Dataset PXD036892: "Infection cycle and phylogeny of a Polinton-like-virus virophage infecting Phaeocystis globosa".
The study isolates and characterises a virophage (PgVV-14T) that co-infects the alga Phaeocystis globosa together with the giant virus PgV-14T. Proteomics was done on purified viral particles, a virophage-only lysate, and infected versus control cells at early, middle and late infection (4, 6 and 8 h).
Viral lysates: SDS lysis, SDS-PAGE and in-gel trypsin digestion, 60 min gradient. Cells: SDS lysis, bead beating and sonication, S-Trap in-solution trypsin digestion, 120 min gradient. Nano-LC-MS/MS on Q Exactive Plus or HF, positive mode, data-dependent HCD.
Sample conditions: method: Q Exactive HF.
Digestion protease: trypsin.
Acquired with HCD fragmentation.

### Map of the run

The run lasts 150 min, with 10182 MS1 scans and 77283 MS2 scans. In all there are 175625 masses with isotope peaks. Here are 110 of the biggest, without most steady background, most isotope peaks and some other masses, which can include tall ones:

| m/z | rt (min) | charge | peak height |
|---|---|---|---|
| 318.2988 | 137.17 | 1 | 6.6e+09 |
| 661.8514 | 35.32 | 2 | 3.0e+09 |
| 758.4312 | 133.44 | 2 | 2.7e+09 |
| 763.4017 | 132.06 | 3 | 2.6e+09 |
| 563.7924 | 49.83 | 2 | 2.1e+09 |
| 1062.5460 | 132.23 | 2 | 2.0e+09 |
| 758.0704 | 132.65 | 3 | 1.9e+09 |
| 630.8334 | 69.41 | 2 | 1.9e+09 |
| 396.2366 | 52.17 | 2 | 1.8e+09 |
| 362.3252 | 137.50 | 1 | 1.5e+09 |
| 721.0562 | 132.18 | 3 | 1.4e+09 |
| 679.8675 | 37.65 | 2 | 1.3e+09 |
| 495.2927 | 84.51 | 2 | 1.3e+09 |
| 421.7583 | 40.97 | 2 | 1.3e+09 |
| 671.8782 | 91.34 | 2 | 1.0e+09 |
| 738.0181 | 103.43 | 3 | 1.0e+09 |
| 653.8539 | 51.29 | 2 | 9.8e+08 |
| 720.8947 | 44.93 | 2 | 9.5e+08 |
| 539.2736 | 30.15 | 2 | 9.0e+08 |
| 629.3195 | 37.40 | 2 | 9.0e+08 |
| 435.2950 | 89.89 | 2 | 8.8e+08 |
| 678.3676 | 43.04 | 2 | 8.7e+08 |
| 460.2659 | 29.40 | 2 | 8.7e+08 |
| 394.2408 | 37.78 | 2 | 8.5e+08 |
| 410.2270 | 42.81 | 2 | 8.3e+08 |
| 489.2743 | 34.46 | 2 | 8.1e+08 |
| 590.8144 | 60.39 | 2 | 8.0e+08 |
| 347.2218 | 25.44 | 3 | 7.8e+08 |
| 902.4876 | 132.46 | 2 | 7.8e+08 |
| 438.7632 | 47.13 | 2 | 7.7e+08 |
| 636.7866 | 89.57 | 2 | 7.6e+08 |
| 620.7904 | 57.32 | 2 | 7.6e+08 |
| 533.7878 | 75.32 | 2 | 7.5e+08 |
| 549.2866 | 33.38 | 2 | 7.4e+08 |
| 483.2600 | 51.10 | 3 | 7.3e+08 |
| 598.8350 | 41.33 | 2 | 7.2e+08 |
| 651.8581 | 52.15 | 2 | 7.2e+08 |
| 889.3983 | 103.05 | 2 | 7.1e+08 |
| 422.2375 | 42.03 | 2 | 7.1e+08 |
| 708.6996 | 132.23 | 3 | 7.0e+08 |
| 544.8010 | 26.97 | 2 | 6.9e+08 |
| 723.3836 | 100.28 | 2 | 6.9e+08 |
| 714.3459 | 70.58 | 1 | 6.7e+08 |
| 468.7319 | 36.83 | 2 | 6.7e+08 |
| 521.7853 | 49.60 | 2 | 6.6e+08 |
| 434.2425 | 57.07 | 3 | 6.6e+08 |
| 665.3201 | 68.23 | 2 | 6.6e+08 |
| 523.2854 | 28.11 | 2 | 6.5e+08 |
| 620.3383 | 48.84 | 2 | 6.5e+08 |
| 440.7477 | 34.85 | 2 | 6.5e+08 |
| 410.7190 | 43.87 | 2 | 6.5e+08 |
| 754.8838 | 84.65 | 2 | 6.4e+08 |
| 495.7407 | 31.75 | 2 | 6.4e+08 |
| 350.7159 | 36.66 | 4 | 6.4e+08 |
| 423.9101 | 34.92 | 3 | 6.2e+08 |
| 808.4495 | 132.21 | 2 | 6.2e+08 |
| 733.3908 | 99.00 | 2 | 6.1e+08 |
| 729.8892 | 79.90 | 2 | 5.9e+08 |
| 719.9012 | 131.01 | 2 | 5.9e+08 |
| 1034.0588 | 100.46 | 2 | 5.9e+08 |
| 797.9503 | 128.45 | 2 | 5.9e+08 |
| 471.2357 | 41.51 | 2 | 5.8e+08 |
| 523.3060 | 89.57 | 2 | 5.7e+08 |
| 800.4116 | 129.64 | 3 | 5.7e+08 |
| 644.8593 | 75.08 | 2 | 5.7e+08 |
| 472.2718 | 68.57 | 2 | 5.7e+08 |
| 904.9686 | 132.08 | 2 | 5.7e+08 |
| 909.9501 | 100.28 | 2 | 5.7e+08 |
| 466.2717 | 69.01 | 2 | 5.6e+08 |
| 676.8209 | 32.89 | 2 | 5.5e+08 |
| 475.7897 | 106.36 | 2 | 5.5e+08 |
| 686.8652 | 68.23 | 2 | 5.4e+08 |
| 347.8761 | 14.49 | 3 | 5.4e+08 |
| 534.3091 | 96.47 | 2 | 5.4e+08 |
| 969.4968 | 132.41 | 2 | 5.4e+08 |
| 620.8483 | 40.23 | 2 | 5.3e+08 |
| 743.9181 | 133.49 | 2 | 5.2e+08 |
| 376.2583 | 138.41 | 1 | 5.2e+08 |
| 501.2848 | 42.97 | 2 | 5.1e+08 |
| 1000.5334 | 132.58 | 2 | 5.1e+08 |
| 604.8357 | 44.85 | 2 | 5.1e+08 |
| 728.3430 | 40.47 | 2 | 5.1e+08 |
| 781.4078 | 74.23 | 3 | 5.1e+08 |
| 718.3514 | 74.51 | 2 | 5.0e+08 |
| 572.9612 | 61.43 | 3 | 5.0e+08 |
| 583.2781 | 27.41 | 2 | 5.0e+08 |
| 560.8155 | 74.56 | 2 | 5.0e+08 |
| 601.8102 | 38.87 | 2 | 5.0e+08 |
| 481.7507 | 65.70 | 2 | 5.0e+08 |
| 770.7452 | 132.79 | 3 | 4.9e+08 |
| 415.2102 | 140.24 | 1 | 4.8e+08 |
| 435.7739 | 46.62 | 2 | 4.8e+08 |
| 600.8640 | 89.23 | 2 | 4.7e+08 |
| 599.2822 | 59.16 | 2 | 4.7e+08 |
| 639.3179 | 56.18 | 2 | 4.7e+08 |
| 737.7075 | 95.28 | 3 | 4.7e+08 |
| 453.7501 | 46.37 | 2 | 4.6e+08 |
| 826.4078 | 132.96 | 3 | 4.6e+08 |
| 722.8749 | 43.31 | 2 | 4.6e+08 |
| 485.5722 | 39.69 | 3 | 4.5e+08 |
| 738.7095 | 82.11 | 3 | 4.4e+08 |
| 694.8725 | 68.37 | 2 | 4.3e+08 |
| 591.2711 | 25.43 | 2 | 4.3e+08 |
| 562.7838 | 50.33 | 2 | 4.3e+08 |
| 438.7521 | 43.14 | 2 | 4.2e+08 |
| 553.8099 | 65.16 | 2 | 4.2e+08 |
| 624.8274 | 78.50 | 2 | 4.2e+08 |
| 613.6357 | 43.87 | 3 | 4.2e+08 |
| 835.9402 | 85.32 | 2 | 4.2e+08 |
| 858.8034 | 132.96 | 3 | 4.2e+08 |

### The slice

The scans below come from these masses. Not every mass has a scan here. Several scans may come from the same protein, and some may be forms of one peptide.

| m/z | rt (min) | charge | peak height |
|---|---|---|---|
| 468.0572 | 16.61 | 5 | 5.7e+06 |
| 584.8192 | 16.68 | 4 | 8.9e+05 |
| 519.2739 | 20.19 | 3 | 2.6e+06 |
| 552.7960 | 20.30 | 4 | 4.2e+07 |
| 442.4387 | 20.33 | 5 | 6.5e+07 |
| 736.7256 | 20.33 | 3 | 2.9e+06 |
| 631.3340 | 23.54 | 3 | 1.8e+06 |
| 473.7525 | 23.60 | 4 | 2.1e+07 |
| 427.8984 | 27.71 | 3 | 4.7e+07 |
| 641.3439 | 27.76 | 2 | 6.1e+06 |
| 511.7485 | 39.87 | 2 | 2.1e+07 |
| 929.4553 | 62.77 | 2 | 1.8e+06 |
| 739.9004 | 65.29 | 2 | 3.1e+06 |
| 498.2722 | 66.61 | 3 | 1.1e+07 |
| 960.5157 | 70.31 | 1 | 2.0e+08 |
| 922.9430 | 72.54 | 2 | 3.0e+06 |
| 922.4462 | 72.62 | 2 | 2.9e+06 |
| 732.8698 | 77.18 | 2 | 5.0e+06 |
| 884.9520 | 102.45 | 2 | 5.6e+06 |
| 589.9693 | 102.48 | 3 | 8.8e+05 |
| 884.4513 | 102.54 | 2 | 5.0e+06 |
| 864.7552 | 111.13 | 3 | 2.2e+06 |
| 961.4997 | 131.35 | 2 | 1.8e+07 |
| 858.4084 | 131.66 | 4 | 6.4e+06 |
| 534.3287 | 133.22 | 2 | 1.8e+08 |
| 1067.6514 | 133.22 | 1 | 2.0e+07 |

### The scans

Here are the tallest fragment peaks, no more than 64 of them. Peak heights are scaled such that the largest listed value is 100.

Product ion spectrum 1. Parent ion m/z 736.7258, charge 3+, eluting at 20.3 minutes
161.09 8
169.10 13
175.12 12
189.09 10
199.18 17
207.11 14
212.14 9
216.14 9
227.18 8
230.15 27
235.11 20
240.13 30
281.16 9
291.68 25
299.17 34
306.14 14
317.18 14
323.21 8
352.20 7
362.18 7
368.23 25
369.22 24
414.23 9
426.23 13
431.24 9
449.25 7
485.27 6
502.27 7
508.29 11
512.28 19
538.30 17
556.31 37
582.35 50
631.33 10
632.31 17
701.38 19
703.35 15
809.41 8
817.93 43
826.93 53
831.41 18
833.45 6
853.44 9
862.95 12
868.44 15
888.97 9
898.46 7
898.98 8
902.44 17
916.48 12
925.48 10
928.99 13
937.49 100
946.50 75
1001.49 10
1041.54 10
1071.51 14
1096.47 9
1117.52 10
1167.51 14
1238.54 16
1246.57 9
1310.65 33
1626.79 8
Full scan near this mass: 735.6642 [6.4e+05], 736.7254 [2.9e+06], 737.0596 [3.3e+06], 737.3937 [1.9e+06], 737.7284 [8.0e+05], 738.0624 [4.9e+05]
Peaks accounted for:
175.12,y1
369.22,y3
582.35,y5
291.68,y5++
826.93,y16++
946.50,y19++
631.33,y19+++
189.09,b2
317.18,b3
414.23,b4
485.27,b5
556.31,b6
352.20,y3-NH3
833.45,y8-H2O
817.93,y16-H2O++
853.44,y17-H2O++
888.97,y18-H2O++
937.49,y19-H2O++
299.17,b3-H2O
538.30,b6-H2O
161.09,a2
169.10,int PA
212.14,int TK-H2O
230.15,int TK
240.13,int PAA
368.23,int KPAA
Call: STKPAAPPPRPGAEGPDGRPPR, fairly high, 90%
Source protein: Plectin/eS10 N-terminal domain-containing protein (PANT1444_LOCUS13792, A0A7S0HMZ6, Phaeocystis antarctica)

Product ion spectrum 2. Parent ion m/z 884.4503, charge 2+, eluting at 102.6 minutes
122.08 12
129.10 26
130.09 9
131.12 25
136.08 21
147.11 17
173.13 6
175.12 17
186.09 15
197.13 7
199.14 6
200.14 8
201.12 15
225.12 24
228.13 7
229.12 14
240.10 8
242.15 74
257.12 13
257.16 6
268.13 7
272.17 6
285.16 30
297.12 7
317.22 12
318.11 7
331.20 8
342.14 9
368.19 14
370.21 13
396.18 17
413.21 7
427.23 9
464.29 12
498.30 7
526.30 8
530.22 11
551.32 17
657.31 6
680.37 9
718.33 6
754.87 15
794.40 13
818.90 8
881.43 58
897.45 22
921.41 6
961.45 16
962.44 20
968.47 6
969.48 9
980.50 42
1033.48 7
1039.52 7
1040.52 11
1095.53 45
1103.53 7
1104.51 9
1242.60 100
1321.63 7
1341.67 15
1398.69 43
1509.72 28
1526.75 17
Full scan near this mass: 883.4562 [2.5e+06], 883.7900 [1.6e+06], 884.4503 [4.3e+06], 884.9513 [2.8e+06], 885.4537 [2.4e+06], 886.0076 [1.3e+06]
Peaks accounted for:
147.11,y1
317.22,y3
464.29,y4
551.32,y5
680.37,y6
794.40,y7
881.43,y8
980.50,y9
1095.53,y10
1242.60,y11
1341.67,y12
1398.69,y13
1526.75,y14
242.15,b2
370.21,b3
427.23,b4
526.30,b5
129.10,y1-H2O
130.09,y1-NH3
1509.72,y14-NH3
754.87,y14-H2O++
818.90,y15-H2O++
225.12,b2-NH3
498.30,a5
186.09,int QG
257.12,int QQ
285.16,int QGV
413.21,int QQGV
Call: IQQGVFDVSNESFGIK, high, 99%
Source protein: Uncharacterized protein (PANT1444_LOCUS762, A0A7S0DZC7, Phaeocystis antarctica)

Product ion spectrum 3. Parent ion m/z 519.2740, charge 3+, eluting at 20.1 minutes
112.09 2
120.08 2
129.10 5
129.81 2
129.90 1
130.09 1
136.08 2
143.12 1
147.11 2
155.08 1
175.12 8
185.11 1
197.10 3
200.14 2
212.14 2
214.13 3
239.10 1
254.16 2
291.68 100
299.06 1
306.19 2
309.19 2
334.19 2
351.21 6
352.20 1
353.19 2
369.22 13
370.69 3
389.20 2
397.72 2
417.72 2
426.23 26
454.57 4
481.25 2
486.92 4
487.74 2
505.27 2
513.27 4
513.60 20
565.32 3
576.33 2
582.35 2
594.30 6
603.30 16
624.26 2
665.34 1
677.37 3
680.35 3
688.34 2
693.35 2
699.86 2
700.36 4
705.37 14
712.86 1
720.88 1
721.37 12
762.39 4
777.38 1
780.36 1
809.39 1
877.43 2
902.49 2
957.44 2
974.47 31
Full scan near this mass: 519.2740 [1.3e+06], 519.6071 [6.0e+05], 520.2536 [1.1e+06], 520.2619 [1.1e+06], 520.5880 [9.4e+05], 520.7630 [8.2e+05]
Against scan 1, the neutral mass is about 652.36 Da lighter. Shared peaks include that scan's y1, y3, y5 and y5++.
Peaks accounted for:
175.12,y1
369.22,y3
185.11,y3++
582.35,y5
291.68,y5++
397.72,y7++
426.23,y8++
603.30,y12++
454.57,y13+++
486.92,y14+++
351.21,b3
705.37,b7
353.19,b7++
762.39,b8
974.47,b10
487.74,b10++
594.30,b12++
254.16,y2-H2O
352.20,y3-NH3
565.32,y5-NH3
680.35,y6-NH3
417.72,y8-NH3++
721.37,y14-NH3++
334.19,b3-NH3
688.34,b7-NH3
957.44,b10-NH3
677.37,a7
513.27,precursor-H2O+++
513.60,precursor-NH3+++
155.08,int PG
214.13,int GR
112.09,imm. R-NH3
Call: PPRPGAEGPDGRPPR, high, 99%
Source protein: Plectin/eS10 N-terminal domain-containing protein (PANT1444_LOCUS13792, A0A7S0HMZ6, Phaeocystis antarctica)

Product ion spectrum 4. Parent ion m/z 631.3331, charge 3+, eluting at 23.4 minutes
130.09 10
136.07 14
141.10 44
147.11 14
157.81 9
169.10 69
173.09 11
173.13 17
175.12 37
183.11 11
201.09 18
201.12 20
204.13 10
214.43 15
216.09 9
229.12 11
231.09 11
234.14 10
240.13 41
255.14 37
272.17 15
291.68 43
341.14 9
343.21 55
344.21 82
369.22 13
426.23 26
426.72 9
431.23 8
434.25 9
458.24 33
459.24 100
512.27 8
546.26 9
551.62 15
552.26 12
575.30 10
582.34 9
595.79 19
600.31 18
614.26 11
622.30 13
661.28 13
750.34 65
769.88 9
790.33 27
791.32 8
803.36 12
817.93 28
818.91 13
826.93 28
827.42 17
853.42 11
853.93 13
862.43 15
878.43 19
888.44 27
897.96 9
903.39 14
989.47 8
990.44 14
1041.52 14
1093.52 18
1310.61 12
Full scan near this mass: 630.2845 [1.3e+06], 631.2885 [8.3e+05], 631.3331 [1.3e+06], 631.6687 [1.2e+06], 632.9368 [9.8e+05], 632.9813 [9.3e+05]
Compared with scan 1, this peptide measures about 316.18 Da lighter. Recurring here: scan 1's y1, y3, y5, y5++ and y16++. Moved by the same mass: scan 1's b5 to 169.10 (b2 here), b6 to 240.13 (b3 here).
Peaks accounted for:
175.12,y1
272.17,y2
369.22,y3
582.34,y5
291.68,y5++
426.23,y8++
826.93,y16++
575.30,y17+++
897.96,y18++
169.10,b2
240.13,b3
1041.52,b11
255.14,y2-NH3
546.26,y11-NH3++
769.88,y15-NH3++
817.93,y16-H2O++
853.93,y17-NH3++
512.27,b11-H2O++
141.10,a2
Call: PAAPPPRPGAEGPDGRPPR, fairly high, 85%
Source protein: Plectin/eS10 N-terminal domain-containing protein (PANT1444_LOCUS13792, A0A7S0HMZ6, Phaeocystis antarctica)

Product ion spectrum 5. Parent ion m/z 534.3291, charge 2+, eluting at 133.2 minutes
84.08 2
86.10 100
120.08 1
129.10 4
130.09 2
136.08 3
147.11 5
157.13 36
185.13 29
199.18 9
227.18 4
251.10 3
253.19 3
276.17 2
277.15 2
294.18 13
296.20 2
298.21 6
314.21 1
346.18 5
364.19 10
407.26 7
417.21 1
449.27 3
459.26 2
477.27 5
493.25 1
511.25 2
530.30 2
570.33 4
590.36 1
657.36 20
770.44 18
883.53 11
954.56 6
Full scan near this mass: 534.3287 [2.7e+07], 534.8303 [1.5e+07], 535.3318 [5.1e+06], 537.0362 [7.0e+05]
Peaks accounted for:
147.11,y1
294.18,y2
407.26,y3
570.33,y4
657.36,y5
770.44,y6
883.53,y7
954.56,y8
185.13,b2
298.21,b3
129.10,y1-H2O
130.09,y1-NH3
276.17,y2-H2O
277.15,y2-NH3
157.13,a2
199.18,int IL-CO
227.18,int IL
251.10,int SY
296.20,int ILS-H2O
314.21,int ILS
346.18,int LSY-H2O
364.19,int LSY
477.27,int ILSY
511.25,int SYLF
84.08,imm. K-NH3
86.10,imm. L/I
120.08,imm. F
136.08,imm. Y
Call: LAILSYLFK, high, 99%
Source protein: Plectin/eS10 N-terminal domain-containing protein (PANT1444_LOCUS13792, A0A7S0HMZ6, Phaeocystis antarctica)

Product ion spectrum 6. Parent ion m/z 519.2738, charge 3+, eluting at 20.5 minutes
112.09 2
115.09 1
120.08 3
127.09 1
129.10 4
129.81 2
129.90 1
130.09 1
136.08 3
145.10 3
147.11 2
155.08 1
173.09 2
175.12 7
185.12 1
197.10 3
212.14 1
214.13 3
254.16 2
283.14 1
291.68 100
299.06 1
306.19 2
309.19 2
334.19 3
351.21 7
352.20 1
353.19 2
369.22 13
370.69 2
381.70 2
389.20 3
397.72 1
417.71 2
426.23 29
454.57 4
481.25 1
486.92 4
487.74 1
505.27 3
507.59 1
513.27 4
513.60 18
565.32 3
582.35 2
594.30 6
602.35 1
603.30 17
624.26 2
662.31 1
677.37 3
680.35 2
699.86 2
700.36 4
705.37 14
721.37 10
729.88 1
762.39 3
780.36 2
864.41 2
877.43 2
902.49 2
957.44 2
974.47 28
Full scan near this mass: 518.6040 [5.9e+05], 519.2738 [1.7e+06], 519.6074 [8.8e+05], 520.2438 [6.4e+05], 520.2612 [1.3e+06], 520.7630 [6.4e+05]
Same precursor as scan 3 and at about the same time. Recurring here: that scan's y3++, y5, y5++, y7++, y8++, y12++, y13+++ and y14+++.
Peaks accounted for:
175.12,y1
369.22,y3
185.12,y3++
582.35,y5
291.68,y5++
397.72,y7++
426.23,y8++
603.30,y12++
454.57,y13+++
729.88,y14++
486.92,y14+++
351.21,b3
705.37,b7
353.19,b7++
762.39,b8
381.70,b8++
974.47,b10
487.74,b10++
594.30,b12++
254.16,y2-H2O
565.32,y5-NH3
680.35,y6-NH3
389.20,y7-NH3++
417.71,y8-NH3++
721.37,y14-NH3++
334.19,b3-NH3
957.44,b10-NH3
677.37,a7
513.27,precursor-H2O+++
513.60,precursor-NH3+++
127.09,int PG-CO
155.08,int PG
214.13,int GR
112.09,imm. R-NH3
Call: PPRPGAEGPDGRPPR, high, 99%
Source protein: Plectin/eS10 N-terminal domain-containing protein (PANT1444_LOCUS13792, A0A7S0HMZ6, Phaeocystis antarctica)

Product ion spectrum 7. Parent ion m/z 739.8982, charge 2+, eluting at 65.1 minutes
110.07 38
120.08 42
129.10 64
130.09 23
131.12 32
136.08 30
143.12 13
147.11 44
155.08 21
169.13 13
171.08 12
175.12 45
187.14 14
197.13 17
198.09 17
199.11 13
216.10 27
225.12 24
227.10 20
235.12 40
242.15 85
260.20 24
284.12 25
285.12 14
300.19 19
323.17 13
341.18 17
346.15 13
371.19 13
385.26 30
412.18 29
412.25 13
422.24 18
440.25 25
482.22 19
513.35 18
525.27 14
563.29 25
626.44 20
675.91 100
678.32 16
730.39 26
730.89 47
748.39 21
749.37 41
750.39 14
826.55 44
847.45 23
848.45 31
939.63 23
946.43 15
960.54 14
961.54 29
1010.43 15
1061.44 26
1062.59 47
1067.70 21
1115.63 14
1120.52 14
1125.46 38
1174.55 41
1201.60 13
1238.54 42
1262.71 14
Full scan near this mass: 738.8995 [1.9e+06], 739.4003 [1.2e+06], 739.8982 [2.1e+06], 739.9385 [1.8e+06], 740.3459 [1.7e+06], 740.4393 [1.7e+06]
Peaks accounted for:
147.11,y1
260.20,y2
1115.63,y10
235.12,b2
1120.52,b10
129.10,y1-H2O
130.09,y1-NH3
346.15,b3-H2O
730.89,precursor-H2O++
110.07,imm. H
Call: HPEIEASNLEVIK, fairly high, 90%
Source protein: Plectin/eS10 N-terminal domain-containing protein (PANT1444_LOCUS13792, A0A7S0HMZ6, Phaeocystis antarctica)

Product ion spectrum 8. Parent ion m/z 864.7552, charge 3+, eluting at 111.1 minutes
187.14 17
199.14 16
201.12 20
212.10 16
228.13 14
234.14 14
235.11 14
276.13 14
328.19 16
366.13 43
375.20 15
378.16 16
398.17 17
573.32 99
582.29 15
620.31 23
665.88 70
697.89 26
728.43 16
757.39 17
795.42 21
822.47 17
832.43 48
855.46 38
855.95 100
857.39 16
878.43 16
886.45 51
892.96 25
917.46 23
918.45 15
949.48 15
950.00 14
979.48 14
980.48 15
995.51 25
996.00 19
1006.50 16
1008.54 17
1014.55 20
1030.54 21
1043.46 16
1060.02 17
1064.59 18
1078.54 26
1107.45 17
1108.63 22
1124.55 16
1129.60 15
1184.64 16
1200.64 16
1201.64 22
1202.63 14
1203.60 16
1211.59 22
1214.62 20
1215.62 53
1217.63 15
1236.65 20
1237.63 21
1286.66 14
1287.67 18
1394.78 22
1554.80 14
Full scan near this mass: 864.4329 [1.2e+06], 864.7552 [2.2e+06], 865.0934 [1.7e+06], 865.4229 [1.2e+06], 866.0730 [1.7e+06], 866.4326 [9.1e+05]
Peaks accounted for:
795.42,y7
1064.59,y10
1201.64,y11
995.51,y18++
1060.02,y19++
1124.55,y20++
1211.59,y22++
201.12,y2-NH3
1184.64,y11-NH3
Call: AVSSEEGQQFAQEHGLVFLETSAK, medium, 70%
Source protein: Uncharacterized protein (PANT1444_LOCUS762, A0A7S0DZC7, Phaeocystis antarctica), if the peptide is right

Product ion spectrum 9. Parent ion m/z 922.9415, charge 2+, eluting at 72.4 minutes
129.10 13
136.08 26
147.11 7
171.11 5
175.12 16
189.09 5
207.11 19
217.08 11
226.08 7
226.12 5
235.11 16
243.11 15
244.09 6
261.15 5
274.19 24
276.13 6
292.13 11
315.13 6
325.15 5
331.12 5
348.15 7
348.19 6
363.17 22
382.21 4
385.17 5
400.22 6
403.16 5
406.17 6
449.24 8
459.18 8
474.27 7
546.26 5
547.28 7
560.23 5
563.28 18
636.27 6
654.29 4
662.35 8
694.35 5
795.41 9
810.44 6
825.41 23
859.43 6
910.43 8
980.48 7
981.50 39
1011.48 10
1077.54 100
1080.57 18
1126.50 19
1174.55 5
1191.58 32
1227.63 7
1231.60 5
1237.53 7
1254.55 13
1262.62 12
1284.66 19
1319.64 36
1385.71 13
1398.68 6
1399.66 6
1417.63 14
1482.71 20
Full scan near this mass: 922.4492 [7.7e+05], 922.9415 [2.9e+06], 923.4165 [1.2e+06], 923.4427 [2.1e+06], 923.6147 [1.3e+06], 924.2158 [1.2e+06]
Peaks accounted for:
147.11,y1
261.15,y2
348.19,y3
449.24,y4
563.28,y5
662.35,y6
825.41,y7
981.50,y9
1080.57,y10
1227.63,y11
1284.66,y12
1385.71,y13
217.08,b2
331.12,b3
459.18,b4
560.23,b5
129.10,y1-H2O
546.26,y5-NH3
189.09,a2
136.08,imm. Y
Call: SENQTGFVGVYVNTSNK at M+1, fairly high, 90%
Source protein: AP2/ERF domain-containing protein (PANT1444_LOCUS14743, A0A7S0HSM6, Phaeocystis antarctica)

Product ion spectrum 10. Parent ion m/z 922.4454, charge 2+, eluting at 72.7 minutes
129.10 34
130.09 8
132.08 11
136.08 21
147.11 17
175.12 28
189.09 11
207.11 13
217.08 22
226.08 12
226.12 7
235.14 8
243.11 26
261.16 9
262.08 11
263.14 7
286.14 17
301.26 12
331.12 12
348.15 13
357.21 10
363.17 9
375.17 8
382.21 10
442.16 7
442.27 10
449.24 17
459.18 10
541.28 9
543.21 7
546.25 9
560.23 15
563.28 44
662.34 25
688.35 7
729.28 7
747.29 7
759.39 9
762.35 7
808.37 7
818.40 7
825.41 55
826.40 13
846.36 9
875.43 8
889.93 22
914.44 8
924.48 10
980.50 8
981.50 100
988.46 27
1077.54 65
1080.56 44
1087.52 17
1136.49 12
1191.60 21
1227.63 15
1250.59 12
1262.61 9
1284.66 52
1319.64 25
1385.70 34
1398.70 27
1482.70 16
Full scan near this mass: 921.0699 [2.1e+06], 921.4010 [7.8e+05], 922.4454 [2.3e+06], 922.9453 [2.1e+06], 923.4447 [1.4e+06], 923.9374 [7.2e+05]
Peaks accounted for:
147.11,y1
261.16,y2
449.24,y4
563.28,y5
662.34,y6
825.41,y7
924.48,y8
981.50,y9
1080.56,y10
1227.63,y11
1284.66,y12
1385.70,y13
217.08,b2
331.12,b3
459.18,b4
560.23,b5
129.10,y1-H2O
130.09,y1-NH3
546.25,y5-NH3
808.37,y7-NH3
442.16,b4-NH3
543.21,b5-NH3
747.29,b7-NH3
846.36,b8-NH3
189.09,a2
235.14,int VY-CO
243.11,int NQ
263.14,int VY
136.08,imm. Y
Call: SENQTGFVGVYVNTSNK, high, 99%
Source protein: AP2/ERF domain-containing protein (PANT1444_LOCUS14743, A0A7S0HSM6, Phaeocystis antarctica)

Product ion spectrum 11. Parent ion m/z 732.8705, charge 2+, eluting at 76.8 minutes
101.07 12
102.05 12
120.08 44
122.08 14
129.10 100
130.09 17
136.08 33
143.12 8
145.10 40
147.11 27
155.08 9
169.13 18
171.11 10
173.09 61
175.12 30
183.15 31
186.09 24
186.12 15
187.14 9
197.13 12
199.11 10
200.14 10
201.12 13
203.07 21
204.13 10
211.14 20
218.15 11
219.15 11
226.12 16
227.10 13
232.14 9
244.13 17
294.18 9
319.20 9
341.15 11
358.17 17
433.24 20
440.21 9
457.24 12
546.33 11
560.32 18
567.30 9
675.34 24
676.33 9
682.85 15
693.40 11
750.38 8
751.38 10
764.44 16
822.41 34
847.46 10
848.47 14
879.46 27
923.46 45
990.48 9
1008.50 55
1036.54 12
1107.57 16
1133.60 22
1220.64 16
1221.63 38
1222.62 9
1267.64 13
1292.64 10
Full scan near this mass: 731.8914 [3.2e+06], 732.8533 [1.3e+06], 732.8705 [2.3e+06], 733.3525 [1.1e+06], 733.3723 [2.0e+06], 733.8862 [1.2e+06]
Peaks accounted for:
147.11,y1
218.15,y2
319.20,y3
433.24,y4
546.33,y5
693.40,y6
764.44,y7
879.46,y8
1008.50,y9
1107.57,y10
1292.64,y12
173.09,b2
244.13,b3
358.17,b4
457.24,b5
129.10,y1-H2O
130.09,y1-NH3
200.14,y2-H2O
201.12,y2-NH3
990.48,y9-H2O
155.08,b2-H2O
226.12,b3-H2O
341.15,b4-NH3
440.21,b5-NH3
145.10,a2
186.09,int AN
102.05,imm. E
120.08,imm. F
Call: TAANVEDAFINTAK, high, 99%
Source protein: Uncharacterized protein (PANT1444_LOCUS762, A0A7S0DZC7, Phaeocystis antarctica)

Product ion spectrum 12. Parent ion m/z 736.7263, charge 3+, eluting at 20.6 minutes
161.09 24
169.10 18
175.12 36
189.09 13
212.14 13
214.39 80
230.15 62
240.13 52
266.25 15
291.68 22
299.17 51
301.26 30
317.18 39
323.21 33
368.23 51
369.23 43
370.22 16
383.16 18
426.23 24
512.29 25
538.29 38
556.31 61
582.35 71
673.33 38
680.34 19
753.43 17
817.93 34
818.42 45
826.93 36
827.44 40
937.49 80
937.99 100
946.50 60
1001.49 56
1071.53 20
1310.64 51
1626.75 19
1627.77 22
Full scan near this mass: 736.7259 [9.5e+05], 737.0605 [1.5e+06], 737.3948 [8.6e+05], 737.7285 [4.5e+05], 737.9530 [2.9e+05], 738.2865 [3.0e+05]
The same precursor as scan 1 and at about the same time. Recurring here: that scan's b3, b6, y1, y3, y5, y5++, y16++ and y19++.
Peaks accounted for:
175.12,y1
369.23,y3
582.35,y5
291.68,y5++
426.23,y8++
826.93,y16++
946.50,y19++
189.09,b2
317.18,b3
556.31,b6
680.34,y6-NH3
817.93,y16-H2O++
818.42,y16-NH3++
937.49,y19-H2O++
937.99,y19-NH3++
299.17,b3-H2O
538.29,b6-H2O
161.09,a2
169.10,int PA
212.14,int TK-H2O
230.15,int TK
240.13,int PAA
368.23,int KPAA
827.44,y16++ 13C
Call: STKPAAPPPRPGAEGPDGRPPR, fairly high, 90%
Source protein: Plectin/eS10 N-terminal domain-containing protein (PANT1444_LOCUS13792, A0A7S0HMZ6, Phaeocystis antarctica)

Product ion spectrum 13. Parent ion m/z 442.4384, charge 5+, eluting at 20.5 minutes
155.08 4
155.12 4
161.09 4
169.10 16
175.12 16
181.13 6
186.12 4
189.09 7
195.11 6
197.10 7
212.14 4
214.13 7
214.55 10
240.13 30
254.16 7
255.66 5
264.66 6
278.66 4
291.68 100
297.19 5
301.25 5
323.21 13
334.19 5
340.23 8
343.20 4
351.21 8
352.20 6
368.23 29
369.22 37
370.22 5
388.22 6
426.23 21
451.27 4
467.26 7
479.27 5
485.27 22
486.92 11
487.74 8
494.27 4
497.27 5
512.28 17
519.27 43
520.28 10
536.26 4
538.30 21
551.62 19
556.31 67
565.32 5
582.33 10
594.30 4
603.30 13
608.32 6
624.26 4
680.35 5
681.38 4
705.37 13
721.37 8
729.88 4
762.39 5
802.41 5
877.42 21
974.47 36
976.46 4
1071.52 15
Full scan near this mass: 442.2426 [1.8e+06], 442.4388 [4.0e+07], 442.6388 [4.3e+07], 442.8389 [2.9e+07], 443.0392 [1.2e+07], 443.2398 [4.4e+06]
Same neutral mass as scan 1, in a different charge state and at about the same time. Shared peaks include that scan's b2, b5, b6, y1, y3 and y5++.
Peaks accounted for:
175.12,y1
369.22,y3
291.68,y5++
426.23,y8++
603.30,y12++
729.88,y14++
486.92,y14+++
519.27,y15+++
551.62,y16+++
189.09,b2
485.27,b5
556.31,b6
278.66,b6++
254.16,y2-H2O
351.21,y3-H2O
352.20,y3-NH3
565.32,y5-NH3
680.35,y6-NH3
594.30,y12-H2O++
721.37,y14-NH3++
467.26,b5-H2O
538.30,b6-H2O
161.09,a2
155.08,int PG
169.10,int PA
195.11,int PP
214.13,int GR
240.13,int PAA
297.19,int KPA
368.23,int KPAA
608.32,int PRPGAE
Call: STKPAAPPPRPGAEGPDGRPPR, fairly high, 90%
Source protein: Plectin/eS10 N-terminal domain-containing protein (PANT1444_LOCUS13792, A0A7S0HMZ6, Phaeocystis antarctica)

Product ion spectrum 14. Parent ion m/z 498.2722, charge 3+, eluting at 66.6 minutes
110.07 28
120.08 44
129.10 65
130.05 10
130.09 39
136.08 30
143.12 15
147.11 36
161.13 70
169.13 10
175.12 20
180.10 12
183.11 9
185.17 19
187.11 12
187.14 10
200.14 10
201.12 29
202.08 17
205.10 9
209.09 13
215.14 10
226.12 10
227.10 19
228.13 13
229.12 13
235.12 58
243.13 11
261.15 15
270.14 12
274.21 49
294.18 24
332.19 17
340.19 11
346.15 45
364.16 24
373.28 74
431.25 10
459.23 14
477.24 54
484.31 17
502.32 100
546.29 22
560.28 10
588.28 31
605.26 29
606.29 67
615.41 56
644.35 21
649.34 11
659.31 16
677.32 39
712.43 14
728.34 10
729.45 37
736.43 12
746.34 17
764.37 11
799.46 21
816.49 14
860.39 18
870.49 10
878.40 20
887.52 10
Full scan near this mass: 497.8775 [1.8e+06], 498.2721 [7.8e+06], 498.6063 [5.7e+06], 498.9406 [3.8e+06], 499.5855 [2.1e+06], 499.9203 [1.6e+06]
Peaks accounted for: nothing assigned
Call: unknown

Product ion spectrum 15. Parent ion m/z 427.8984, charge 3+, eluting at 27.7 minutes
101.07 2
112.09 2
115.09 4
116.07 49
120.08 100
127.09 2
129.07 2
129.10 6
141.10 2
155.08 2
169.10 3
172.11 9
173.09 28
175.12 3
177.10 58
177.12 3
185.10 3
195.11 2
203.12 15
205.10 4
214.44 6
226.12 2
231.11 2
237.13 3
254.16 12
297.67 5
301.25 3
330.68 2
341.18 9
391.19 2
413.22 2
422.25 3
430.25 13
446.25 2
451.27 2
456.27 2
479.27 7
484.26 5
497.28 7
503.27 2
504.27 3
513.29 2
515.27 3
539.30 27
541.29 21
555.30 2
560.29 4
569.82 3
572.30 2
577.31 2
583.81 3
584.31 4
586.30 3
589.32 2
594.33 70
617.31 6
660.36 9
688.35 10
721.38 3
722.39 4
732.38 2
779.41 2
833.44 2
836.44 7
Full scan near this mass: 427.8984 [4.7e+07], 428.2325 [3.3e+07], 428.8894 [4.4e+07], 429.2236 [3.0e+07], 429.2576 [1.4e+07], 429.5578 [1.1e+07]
Peaks accounted for:
116.07,y1
173.09,y2
341.18,y4
497.28,y5
594.33,y6
297.67,y6++
722.39,y8
779.41,y9
836.44,y10
446.25,b4
503.27,b5
560.29,b6
617.31,b7
688.35,b8
555.30,b12++
583.81,b13++
155.08,y2-H2O
226.12,y3-H2O
577.31,y6-NH3
589.32,a7
660.36,a8
101.07,int GA-CO
129.07,int GA
141.10,int AP-CO
169.10,int AP
177.10,int FG-CO
205.10,int FG
254.16,int PR
422.25,int APRP
479.27,int PRPAG
112.09,imm. R-NH3
120.08,imm. F
584.31,b13++ 13C
Call: AFGR[+14.0157]GGGAPRPAGP, fairly high, 85%
Source protein: Plectin/eS10 N-terminal domain-containing protein (PANT1444_LOCUS13792, A0A7S0HMZ6, Phaeocystis antarctica)

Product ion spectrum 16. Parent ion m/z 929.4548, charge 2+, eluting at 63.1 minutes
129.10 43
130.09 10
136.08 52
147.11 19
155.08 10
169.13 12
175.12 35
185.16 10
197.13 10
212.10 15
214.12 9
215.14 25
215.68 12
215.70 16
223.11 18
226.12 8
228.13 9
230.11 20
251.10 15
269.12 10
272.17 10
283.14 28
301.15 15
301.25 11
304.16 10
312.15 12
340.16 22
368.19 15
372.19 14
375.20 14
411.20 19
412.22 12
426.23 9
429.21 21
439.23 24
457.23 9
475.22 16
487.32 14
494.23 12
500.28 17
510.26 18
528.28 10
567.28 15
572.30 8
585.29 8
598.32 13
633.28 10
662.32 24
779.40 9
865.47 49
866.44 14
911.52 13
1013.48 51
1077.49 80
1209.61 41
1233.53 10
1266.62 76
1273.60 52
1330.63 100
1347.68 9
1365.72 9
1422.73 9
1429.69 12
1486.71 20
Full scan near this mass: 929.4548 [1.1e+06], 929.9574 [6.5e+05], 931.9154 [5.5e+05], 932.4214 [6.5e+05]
Peaks accounted for:
175.12,y1
304.16,y2
375.20,y3
633.28,y5
1077.49,y9
1273.60,y11
1330.63,y12
1429.69,y13
1486.71,y14
230.11,b3
301.15,b4
372.19,b5
429.21,b6
528.28,b7
585.29,b8
1013.48,y9-CH4SO
1209.61,y11-CH4SO
1266.62,y12-CH4SO
212.10,b3-H2O
283.14,b4-H2O
411.20,b6-H2O
510.26,b7-H2O
567.28,b8-H2O
500.28,a7
214.12,int GVG
228.13,int AGV
Call: AASAAGVGPVPM[+15.9949]TVEEAER, high, 99%
Source protein: AP2/ERF domain-containing protein (PANT1444_LOCUS14743, A0A7S0HSM6, Phaeocystis antarctica)

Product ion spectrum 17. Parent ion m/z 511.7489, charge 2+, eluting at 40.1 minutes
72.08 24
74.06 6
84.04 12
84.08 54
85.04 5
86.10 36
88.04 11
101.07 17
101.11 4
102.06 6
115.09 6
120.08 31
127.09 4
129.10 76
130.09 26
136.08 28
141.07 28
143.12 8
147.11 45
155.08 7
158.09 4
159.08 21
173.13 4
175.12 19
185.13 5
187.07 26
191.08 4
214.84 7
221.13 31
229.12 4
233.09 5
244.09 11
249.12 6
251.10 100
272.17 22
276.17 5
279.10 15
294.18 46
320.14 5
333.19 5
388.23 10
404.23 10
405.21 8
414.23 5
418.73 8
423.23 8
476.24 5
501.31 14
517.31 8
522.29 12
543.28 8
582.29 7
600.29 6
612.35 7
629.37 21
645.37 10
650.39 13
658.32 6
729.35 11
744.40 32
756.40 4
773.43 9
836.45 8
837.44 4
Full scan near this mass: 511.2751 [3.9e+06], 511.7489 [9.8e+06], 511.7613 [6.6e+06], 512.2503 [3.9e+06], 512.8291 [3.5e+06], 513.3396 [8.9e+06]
Peaks accounted for: nothing assigned
Call: no confident match

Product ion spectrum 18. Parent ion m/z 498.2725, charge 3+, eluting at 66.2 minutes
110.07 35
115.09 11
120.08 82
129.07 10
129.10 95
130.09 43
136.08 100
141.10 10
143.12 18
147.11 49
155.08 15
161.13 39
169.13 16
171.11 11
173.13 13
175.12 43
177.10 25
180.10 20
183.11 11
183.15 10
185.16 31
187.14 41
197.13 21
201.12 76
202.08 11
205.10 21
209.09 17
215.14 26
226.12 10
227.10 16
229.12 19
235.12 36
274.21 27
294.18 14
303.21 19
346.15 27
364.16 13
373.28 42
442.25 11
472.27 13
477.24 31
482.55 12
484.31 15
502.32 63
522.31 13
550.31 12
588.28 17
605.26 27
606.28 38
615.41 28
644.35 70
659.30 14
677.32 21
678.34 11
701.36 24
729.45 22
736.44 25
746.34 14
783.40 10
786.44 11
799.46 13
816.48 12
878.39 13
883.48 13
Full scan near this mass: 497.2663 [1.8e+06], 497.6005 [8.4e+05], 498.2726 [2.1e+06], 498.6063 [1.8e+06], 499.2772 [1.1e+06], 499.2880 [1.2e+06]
Peaks accounted for: nothing assigned
Call: unassigned

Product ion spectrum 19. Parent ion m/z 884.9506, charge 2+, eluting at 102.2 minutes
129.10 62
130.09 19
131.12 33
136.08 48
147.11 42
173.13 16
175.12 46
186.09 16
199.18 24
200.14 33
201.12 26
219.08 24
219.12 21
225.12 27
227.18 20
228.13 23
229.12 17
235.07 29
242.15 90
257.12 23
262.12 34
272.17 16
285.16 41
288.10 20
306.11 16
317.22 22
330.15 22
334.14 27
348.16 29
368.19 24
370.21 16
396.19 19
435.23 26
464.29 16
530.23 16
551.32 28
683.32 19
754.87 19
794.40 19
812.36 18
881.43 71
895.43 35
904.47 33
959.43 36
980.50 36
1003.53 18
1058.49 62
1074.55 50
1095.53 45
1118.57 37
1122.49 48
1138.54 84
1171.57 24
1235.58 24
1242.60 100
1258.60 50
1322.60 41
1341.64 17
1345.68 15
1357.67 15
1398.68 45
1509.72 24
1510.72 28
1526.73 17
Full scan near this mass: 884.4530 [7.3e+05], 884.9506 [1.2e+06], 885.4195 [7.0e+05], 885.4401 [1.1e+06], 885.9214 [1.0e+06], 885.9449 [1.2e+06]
Peaks accounted for:
147.11,y1
317.22,y3
464.29,y4
551.32,y5
794.40,y7
881.43,y8
980.50,y9
1095.53,y10
1242.60,y11
1398.68,y13
1526.73,y14
242.15,b2
370.21,b3
129.10,y1-H2O
130.09,y1-NH3
1509.72,y14-NH3
754.87,y14-H2O++
225.12,b2-NH3
285.16,int QGV
1510.72,y14-NH3 13C
Call: IQQGVFDVSNESFGIK at M+1, high, 99%
Source protein: Uncharacterized protein (PANT1444_LOCUS762, A0A7S0DZC7, Phaeocystis antarctica)

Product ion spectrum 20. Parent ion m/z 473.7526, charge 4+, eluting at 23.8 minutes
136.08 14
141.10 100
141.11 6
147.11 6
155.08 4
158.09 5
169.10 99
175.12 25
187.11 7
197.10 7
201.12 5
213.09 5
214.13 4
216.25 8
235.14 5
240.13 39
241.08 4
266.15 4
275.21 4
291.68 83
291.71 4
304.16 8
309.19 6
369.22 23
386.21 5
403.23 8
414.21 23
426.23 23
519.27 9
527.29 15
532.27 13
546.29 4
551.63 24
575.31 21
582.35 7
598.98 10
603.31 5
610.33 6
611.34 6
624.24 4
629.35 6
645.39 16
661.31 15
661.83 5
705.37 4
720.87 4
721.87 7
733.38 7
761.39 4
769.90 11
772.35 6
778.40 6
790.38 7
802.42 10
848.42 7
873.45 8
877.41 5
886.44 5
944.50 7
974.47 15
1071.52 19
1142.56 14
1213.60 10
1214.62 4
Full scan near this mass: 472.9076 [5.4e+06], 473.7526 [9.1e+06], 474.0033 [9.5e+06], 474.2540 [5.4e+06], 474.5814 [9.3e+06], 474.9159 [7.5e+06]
Same neutral mass as scan 4, at another charge and at about the same time. Shared peaks include scan 4's b2, b3, y1, y3, y5, y5++, y8++ and y17+++.
Peaks accounted for:
175.12,y1
369.22,y3
582.35,y5
291.68,y5++
426.23,y8++
603.31,y12++
778.40,y15++
519.27,y15+++
551.63,y16+++
575.31,y17+++
598.98,y18+++
169.10,b2
240.13,b3
158.09,y1-NH3
769.90,y15-NH3++
141.10,a2
155.08,int PG
213.09,int PD
214.13,int GR
266.15,int APP
Call: PAAPPPRPGAEGPDGRPPR, high, 99%
Source protein: Plectin/eS10 N-terminal domain-containing protein (PANT1444_LOCUS13792, A0A7S0HMZ6, Phaeocystis antarctica)

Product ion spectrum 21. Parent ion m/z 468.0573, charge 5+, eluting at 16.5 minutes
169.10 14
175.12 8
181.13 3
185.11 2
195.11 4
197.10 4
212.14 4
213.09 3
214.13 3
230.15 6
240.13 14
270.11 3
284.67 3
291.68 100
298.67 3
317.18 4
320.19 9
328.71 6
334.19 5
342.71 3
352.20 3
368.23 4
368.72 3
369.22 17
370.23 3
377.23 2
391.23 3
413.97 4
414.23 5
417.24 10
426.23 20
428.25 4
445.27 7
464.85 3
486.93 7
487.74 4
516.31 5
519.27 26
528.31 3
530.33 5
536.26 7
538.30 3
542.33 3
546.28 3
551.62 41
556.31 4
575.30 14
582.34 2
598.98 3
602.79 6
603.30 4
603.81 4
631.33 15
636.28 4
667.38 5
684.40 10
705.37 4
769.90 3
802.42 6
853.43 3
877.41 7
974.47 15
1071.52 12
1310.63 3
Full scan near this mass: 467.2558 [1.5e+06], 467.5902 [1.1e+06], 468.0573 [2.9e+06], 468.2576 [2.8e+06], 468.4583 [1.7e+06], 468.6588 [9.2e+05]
Relative to scan 12, this peptide measures about 128.09 Da heavier. The peaks in common include scan 12's y1, y3, y5, y5++ and y8++. Moved by the same mass: scan 12's b2 to 317.18 (b3 here), b3 to 445.27 (b4 here), b6 to 684.40 (b7 here).
Peaks accounted for:
175.12,y1
369.22,y3
185.11,y3++
582.34,y5
291.68,y5++
426.23,y8++
603.30,y12++
486.93,y14+++
519.27,y15+++
551.62,y16+++
575.30,y17+++
598.98,y18+++
631.33,y19+++
317.18,b3
445.27,b4
542.33,b5
684.40,b7
342.71,b7++
391.23,b8++
352.20,y3-NH3
769.90,y15-NH3++
853.43,y17-H2O++
428.25,b4-NH3
298.67,b6-NH3++
667.38,b7-NH3
334.19,b7-NH3++
169.10,int PA
195.11,int PP
212.14,int TK-H2O
213.09,int PD
214.13,int GR
230.15,int TK
240.13,int PAA
270.11,int GPD
368.23,int KPAA
603.81,y12++ 13C
Call: KSTKPAAPPPRPGAEGPDGRPPR, high, 99%
Source protein: Plectin/eS10 N-terminal domain-containing protein (PANT1444_LOCUS13792, A0A7S0HMZ6, Phaeocystis antarctica)

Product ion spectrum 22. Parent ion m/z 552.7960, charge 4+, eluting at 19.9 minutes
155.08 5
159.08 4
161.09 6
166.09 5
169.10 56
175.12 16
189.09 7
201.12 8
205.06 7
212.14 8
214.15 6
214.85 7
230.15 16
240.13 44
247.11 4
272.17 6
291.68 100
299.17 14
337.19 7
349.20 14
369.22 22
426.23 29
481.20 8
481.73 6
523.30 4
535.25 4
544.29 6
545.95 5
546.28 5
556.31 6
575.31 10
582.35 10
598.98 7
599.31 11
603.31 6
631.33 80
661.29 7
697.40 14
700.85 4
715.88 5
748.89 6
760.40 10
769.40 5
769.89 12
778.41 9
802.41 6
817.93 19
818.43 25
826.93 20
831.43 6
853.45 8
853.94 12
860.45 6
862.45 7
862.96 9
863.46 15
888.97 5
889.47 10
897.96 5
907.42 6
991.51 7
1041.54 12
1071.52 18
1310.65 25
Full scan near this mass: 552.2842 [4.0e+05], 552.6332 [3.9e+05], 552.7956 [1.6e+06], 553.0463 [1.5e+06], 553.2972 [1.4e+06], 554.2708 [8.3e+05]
The same neutral mass as scan 1, at another charge and at about the same time. The peaks in common include scan 1's b2, b6, y1, y3, y5, y5++, y16++ and y19+++.
Peaks accounted for:
175.12,y1
272.17,y2
369.22,y3
582.35,y5
291.68,y5++
426.23,y8++
603.31,y12++
778.41,y15++
826.93,y16++
862.45,y17++
575.31,y17+++
897.96,y18++
598.98,y18+++
631.33,y19+++
189.09,b2
556.31,b6
769.40,y15-H2O++
769.89,y15-NH3++
817.93,y16-H2O++
818.43,y16-NH3++
853.45,y17-H2O++
853.94,y17-NH3++
888.97,y18-H2O++
299.17,b3-H2O
161.09,a2
155.08,int PG
169.10,int PA
212.14,int TK-H2O
230.15,int TK
240.13,int PAA
337.19,int PAAP
599.31,y18+++ 13C
862.96,y17++ 13C
863.46,y17++ 13C2
889.47,y18-H2O++ 13C
Call: STKPAAPPPRPGAEGPDGRPPR, high, 99%
Source protein: Plectin/eS10 N-terminal domain-containing protein (PANT1444_LOCUS13792, A0A7S0HMZ6, Phaeocystis antarctica)

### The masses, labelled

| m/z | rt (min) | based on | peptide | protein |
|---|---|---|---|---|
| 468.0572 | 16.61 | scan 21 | KSTKPAAPPPRPGAEGPDGRPPR | Plectin/eS10 N-terminal domain-containing protein (A0A7S0HMZ6) |
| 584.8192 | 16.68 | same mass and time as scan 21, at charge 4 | KSTKPAAPPPRPGAEGPDGRPPR | Plectin/eS10 N-terminal domain-containing protein (A0A7S0HMZ6) |
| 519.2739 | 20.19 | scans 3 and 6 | PPRPGAEGPDGRPPR | Plectin/eS10 N-terminal domain-containing protein (A0A7S0HMZ6) |
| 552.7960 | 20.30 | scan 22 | STKPAAPPPRPGAEGPDGRPPR | Plectin/eS10 N-terminal domain-containing protein (A0A7S0HMZ6) |
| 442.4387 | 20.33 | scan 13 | STKPAAPPPRPGAEGPDGRPPR | Plectin/eS10 N-terminal domain-containing protein (A0A7S0HMZ6) |
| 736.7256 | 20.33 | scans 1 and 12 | STKPAAPPPRPGAEGPDGRPPR | Plectin/eS10 N-terminal domain-containing protein (A0A7S0HMZ6) |
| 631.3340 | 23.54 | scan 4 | PAAPPPRPGAEGPDGRPPR | Plectin/eS10 N-terminal domain-containing protein (A0A7S0HMZ6) |
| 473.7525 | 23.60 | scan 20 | PAAPPPRPGAEGPDGRPPR | Plectin/eS10 N-terminal domain-containing protein (A0A7S0HMZ6) |
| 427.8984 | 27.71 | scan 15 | AFGR[+14.0157]GGGAPRPAGP | Plectin/eS10 N-terminal domain-containing protein (A0A7S0HMZ6) |
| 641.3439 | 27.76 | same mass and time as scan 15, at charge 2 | AFGR[+14.0157]GGGAPRPAGP | Plectin/eS10 N-terminal domain-containing protein (A0A7S0HMZ6) |
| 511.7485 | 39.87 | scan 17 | unknown | - |
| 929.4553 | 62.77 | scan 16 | AASAAGVGPVPM[+15.9949]TVEEAER | AP2/ERF domain-containing protein (A0A7S0HSM6) |
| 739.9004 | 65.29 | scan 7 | HPEIEASNLEVIK | Plectin/eS10 N-terminal domain-containing protein (A0A7S0HMZ6) |
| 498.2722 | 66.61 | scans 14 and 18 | unknown | - |
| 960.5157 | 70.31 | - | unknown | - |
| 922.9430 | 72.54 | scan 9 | SENQTGFVGVYVNTSNK at M+1 | AP2/ERF domain-containing protein (A0A7S0HSM6) |
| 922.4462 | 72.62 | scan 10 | SENQTGFVGVYVNTSNK | AP2/ERF domain-containing protein (A0A7S0HSM6) |
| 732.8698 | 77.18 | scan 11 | TAANVEDAFINTAK | Uncharacterized protein (A0A7S0DZC7) |
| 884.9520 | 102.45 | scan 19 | IQQGVFDVSNESFGIK at M+1 | Uncharacterized protein (A0A7S0DZC7) |
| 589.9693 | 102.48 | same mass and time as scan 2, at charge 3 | IQQGVFDVSNESFGIK | Uncharacterized protein (A0A7S0DZC7) |
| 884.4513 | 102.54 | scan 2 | IQQGVFDVSNESFGIK | Uncharacterized protein (A0A7S0DZC7) |
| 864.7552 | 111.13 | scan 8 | AVSSEEGQQFAQEHGLVFLETSAK (uncertain) | Uncharacterized protein (A0A7S0DZC7), if the peptide is right |
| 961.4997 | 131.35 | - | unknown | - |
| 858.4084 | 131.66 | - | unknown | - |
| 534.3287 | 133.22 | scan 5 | LAILSYLFK | Plectin/eS10 N-terminal domain-containing protein (A0A7S0HMZ6) |
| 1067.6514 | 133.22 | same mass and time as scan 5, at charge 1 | LAILSYLFK | Plectin/eS10 N-terminal domain-containing protein (A0A7S0HMZ6) |

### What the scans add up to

- Scans 1, 3, 4, 5, 6, 7, 12, 13, 15, 20, 21 and 22: 7 peptides of Plectin/eS10 N-terminal domain-containing protein (PANT1444_LOCUS13792, A0A7S0HMZ6, Phaeocystis antarctica). These scans cover residues 9-17, 32-44, 93-115 and 138-151 of its 151 residues.
- Scans 2, 11 and 19: 2 peptides of Uncharacterized protein (PANT1444_LOCUS762, A0A7S0DZC7, Phaeocystis antarctica). These scans cover residues 152-165 and 171-186 of its 210 residues. Scan 8 may belong here too.
- Scans 9, 10 and 16: 2 peptides of AP2/ERF domain-containing protein (PANT1444_LOCUS14743, A0A7S0HSM6, Phaeocystis antarctica). These scans cover residues 143-161 and 180-196 of its 199 residues.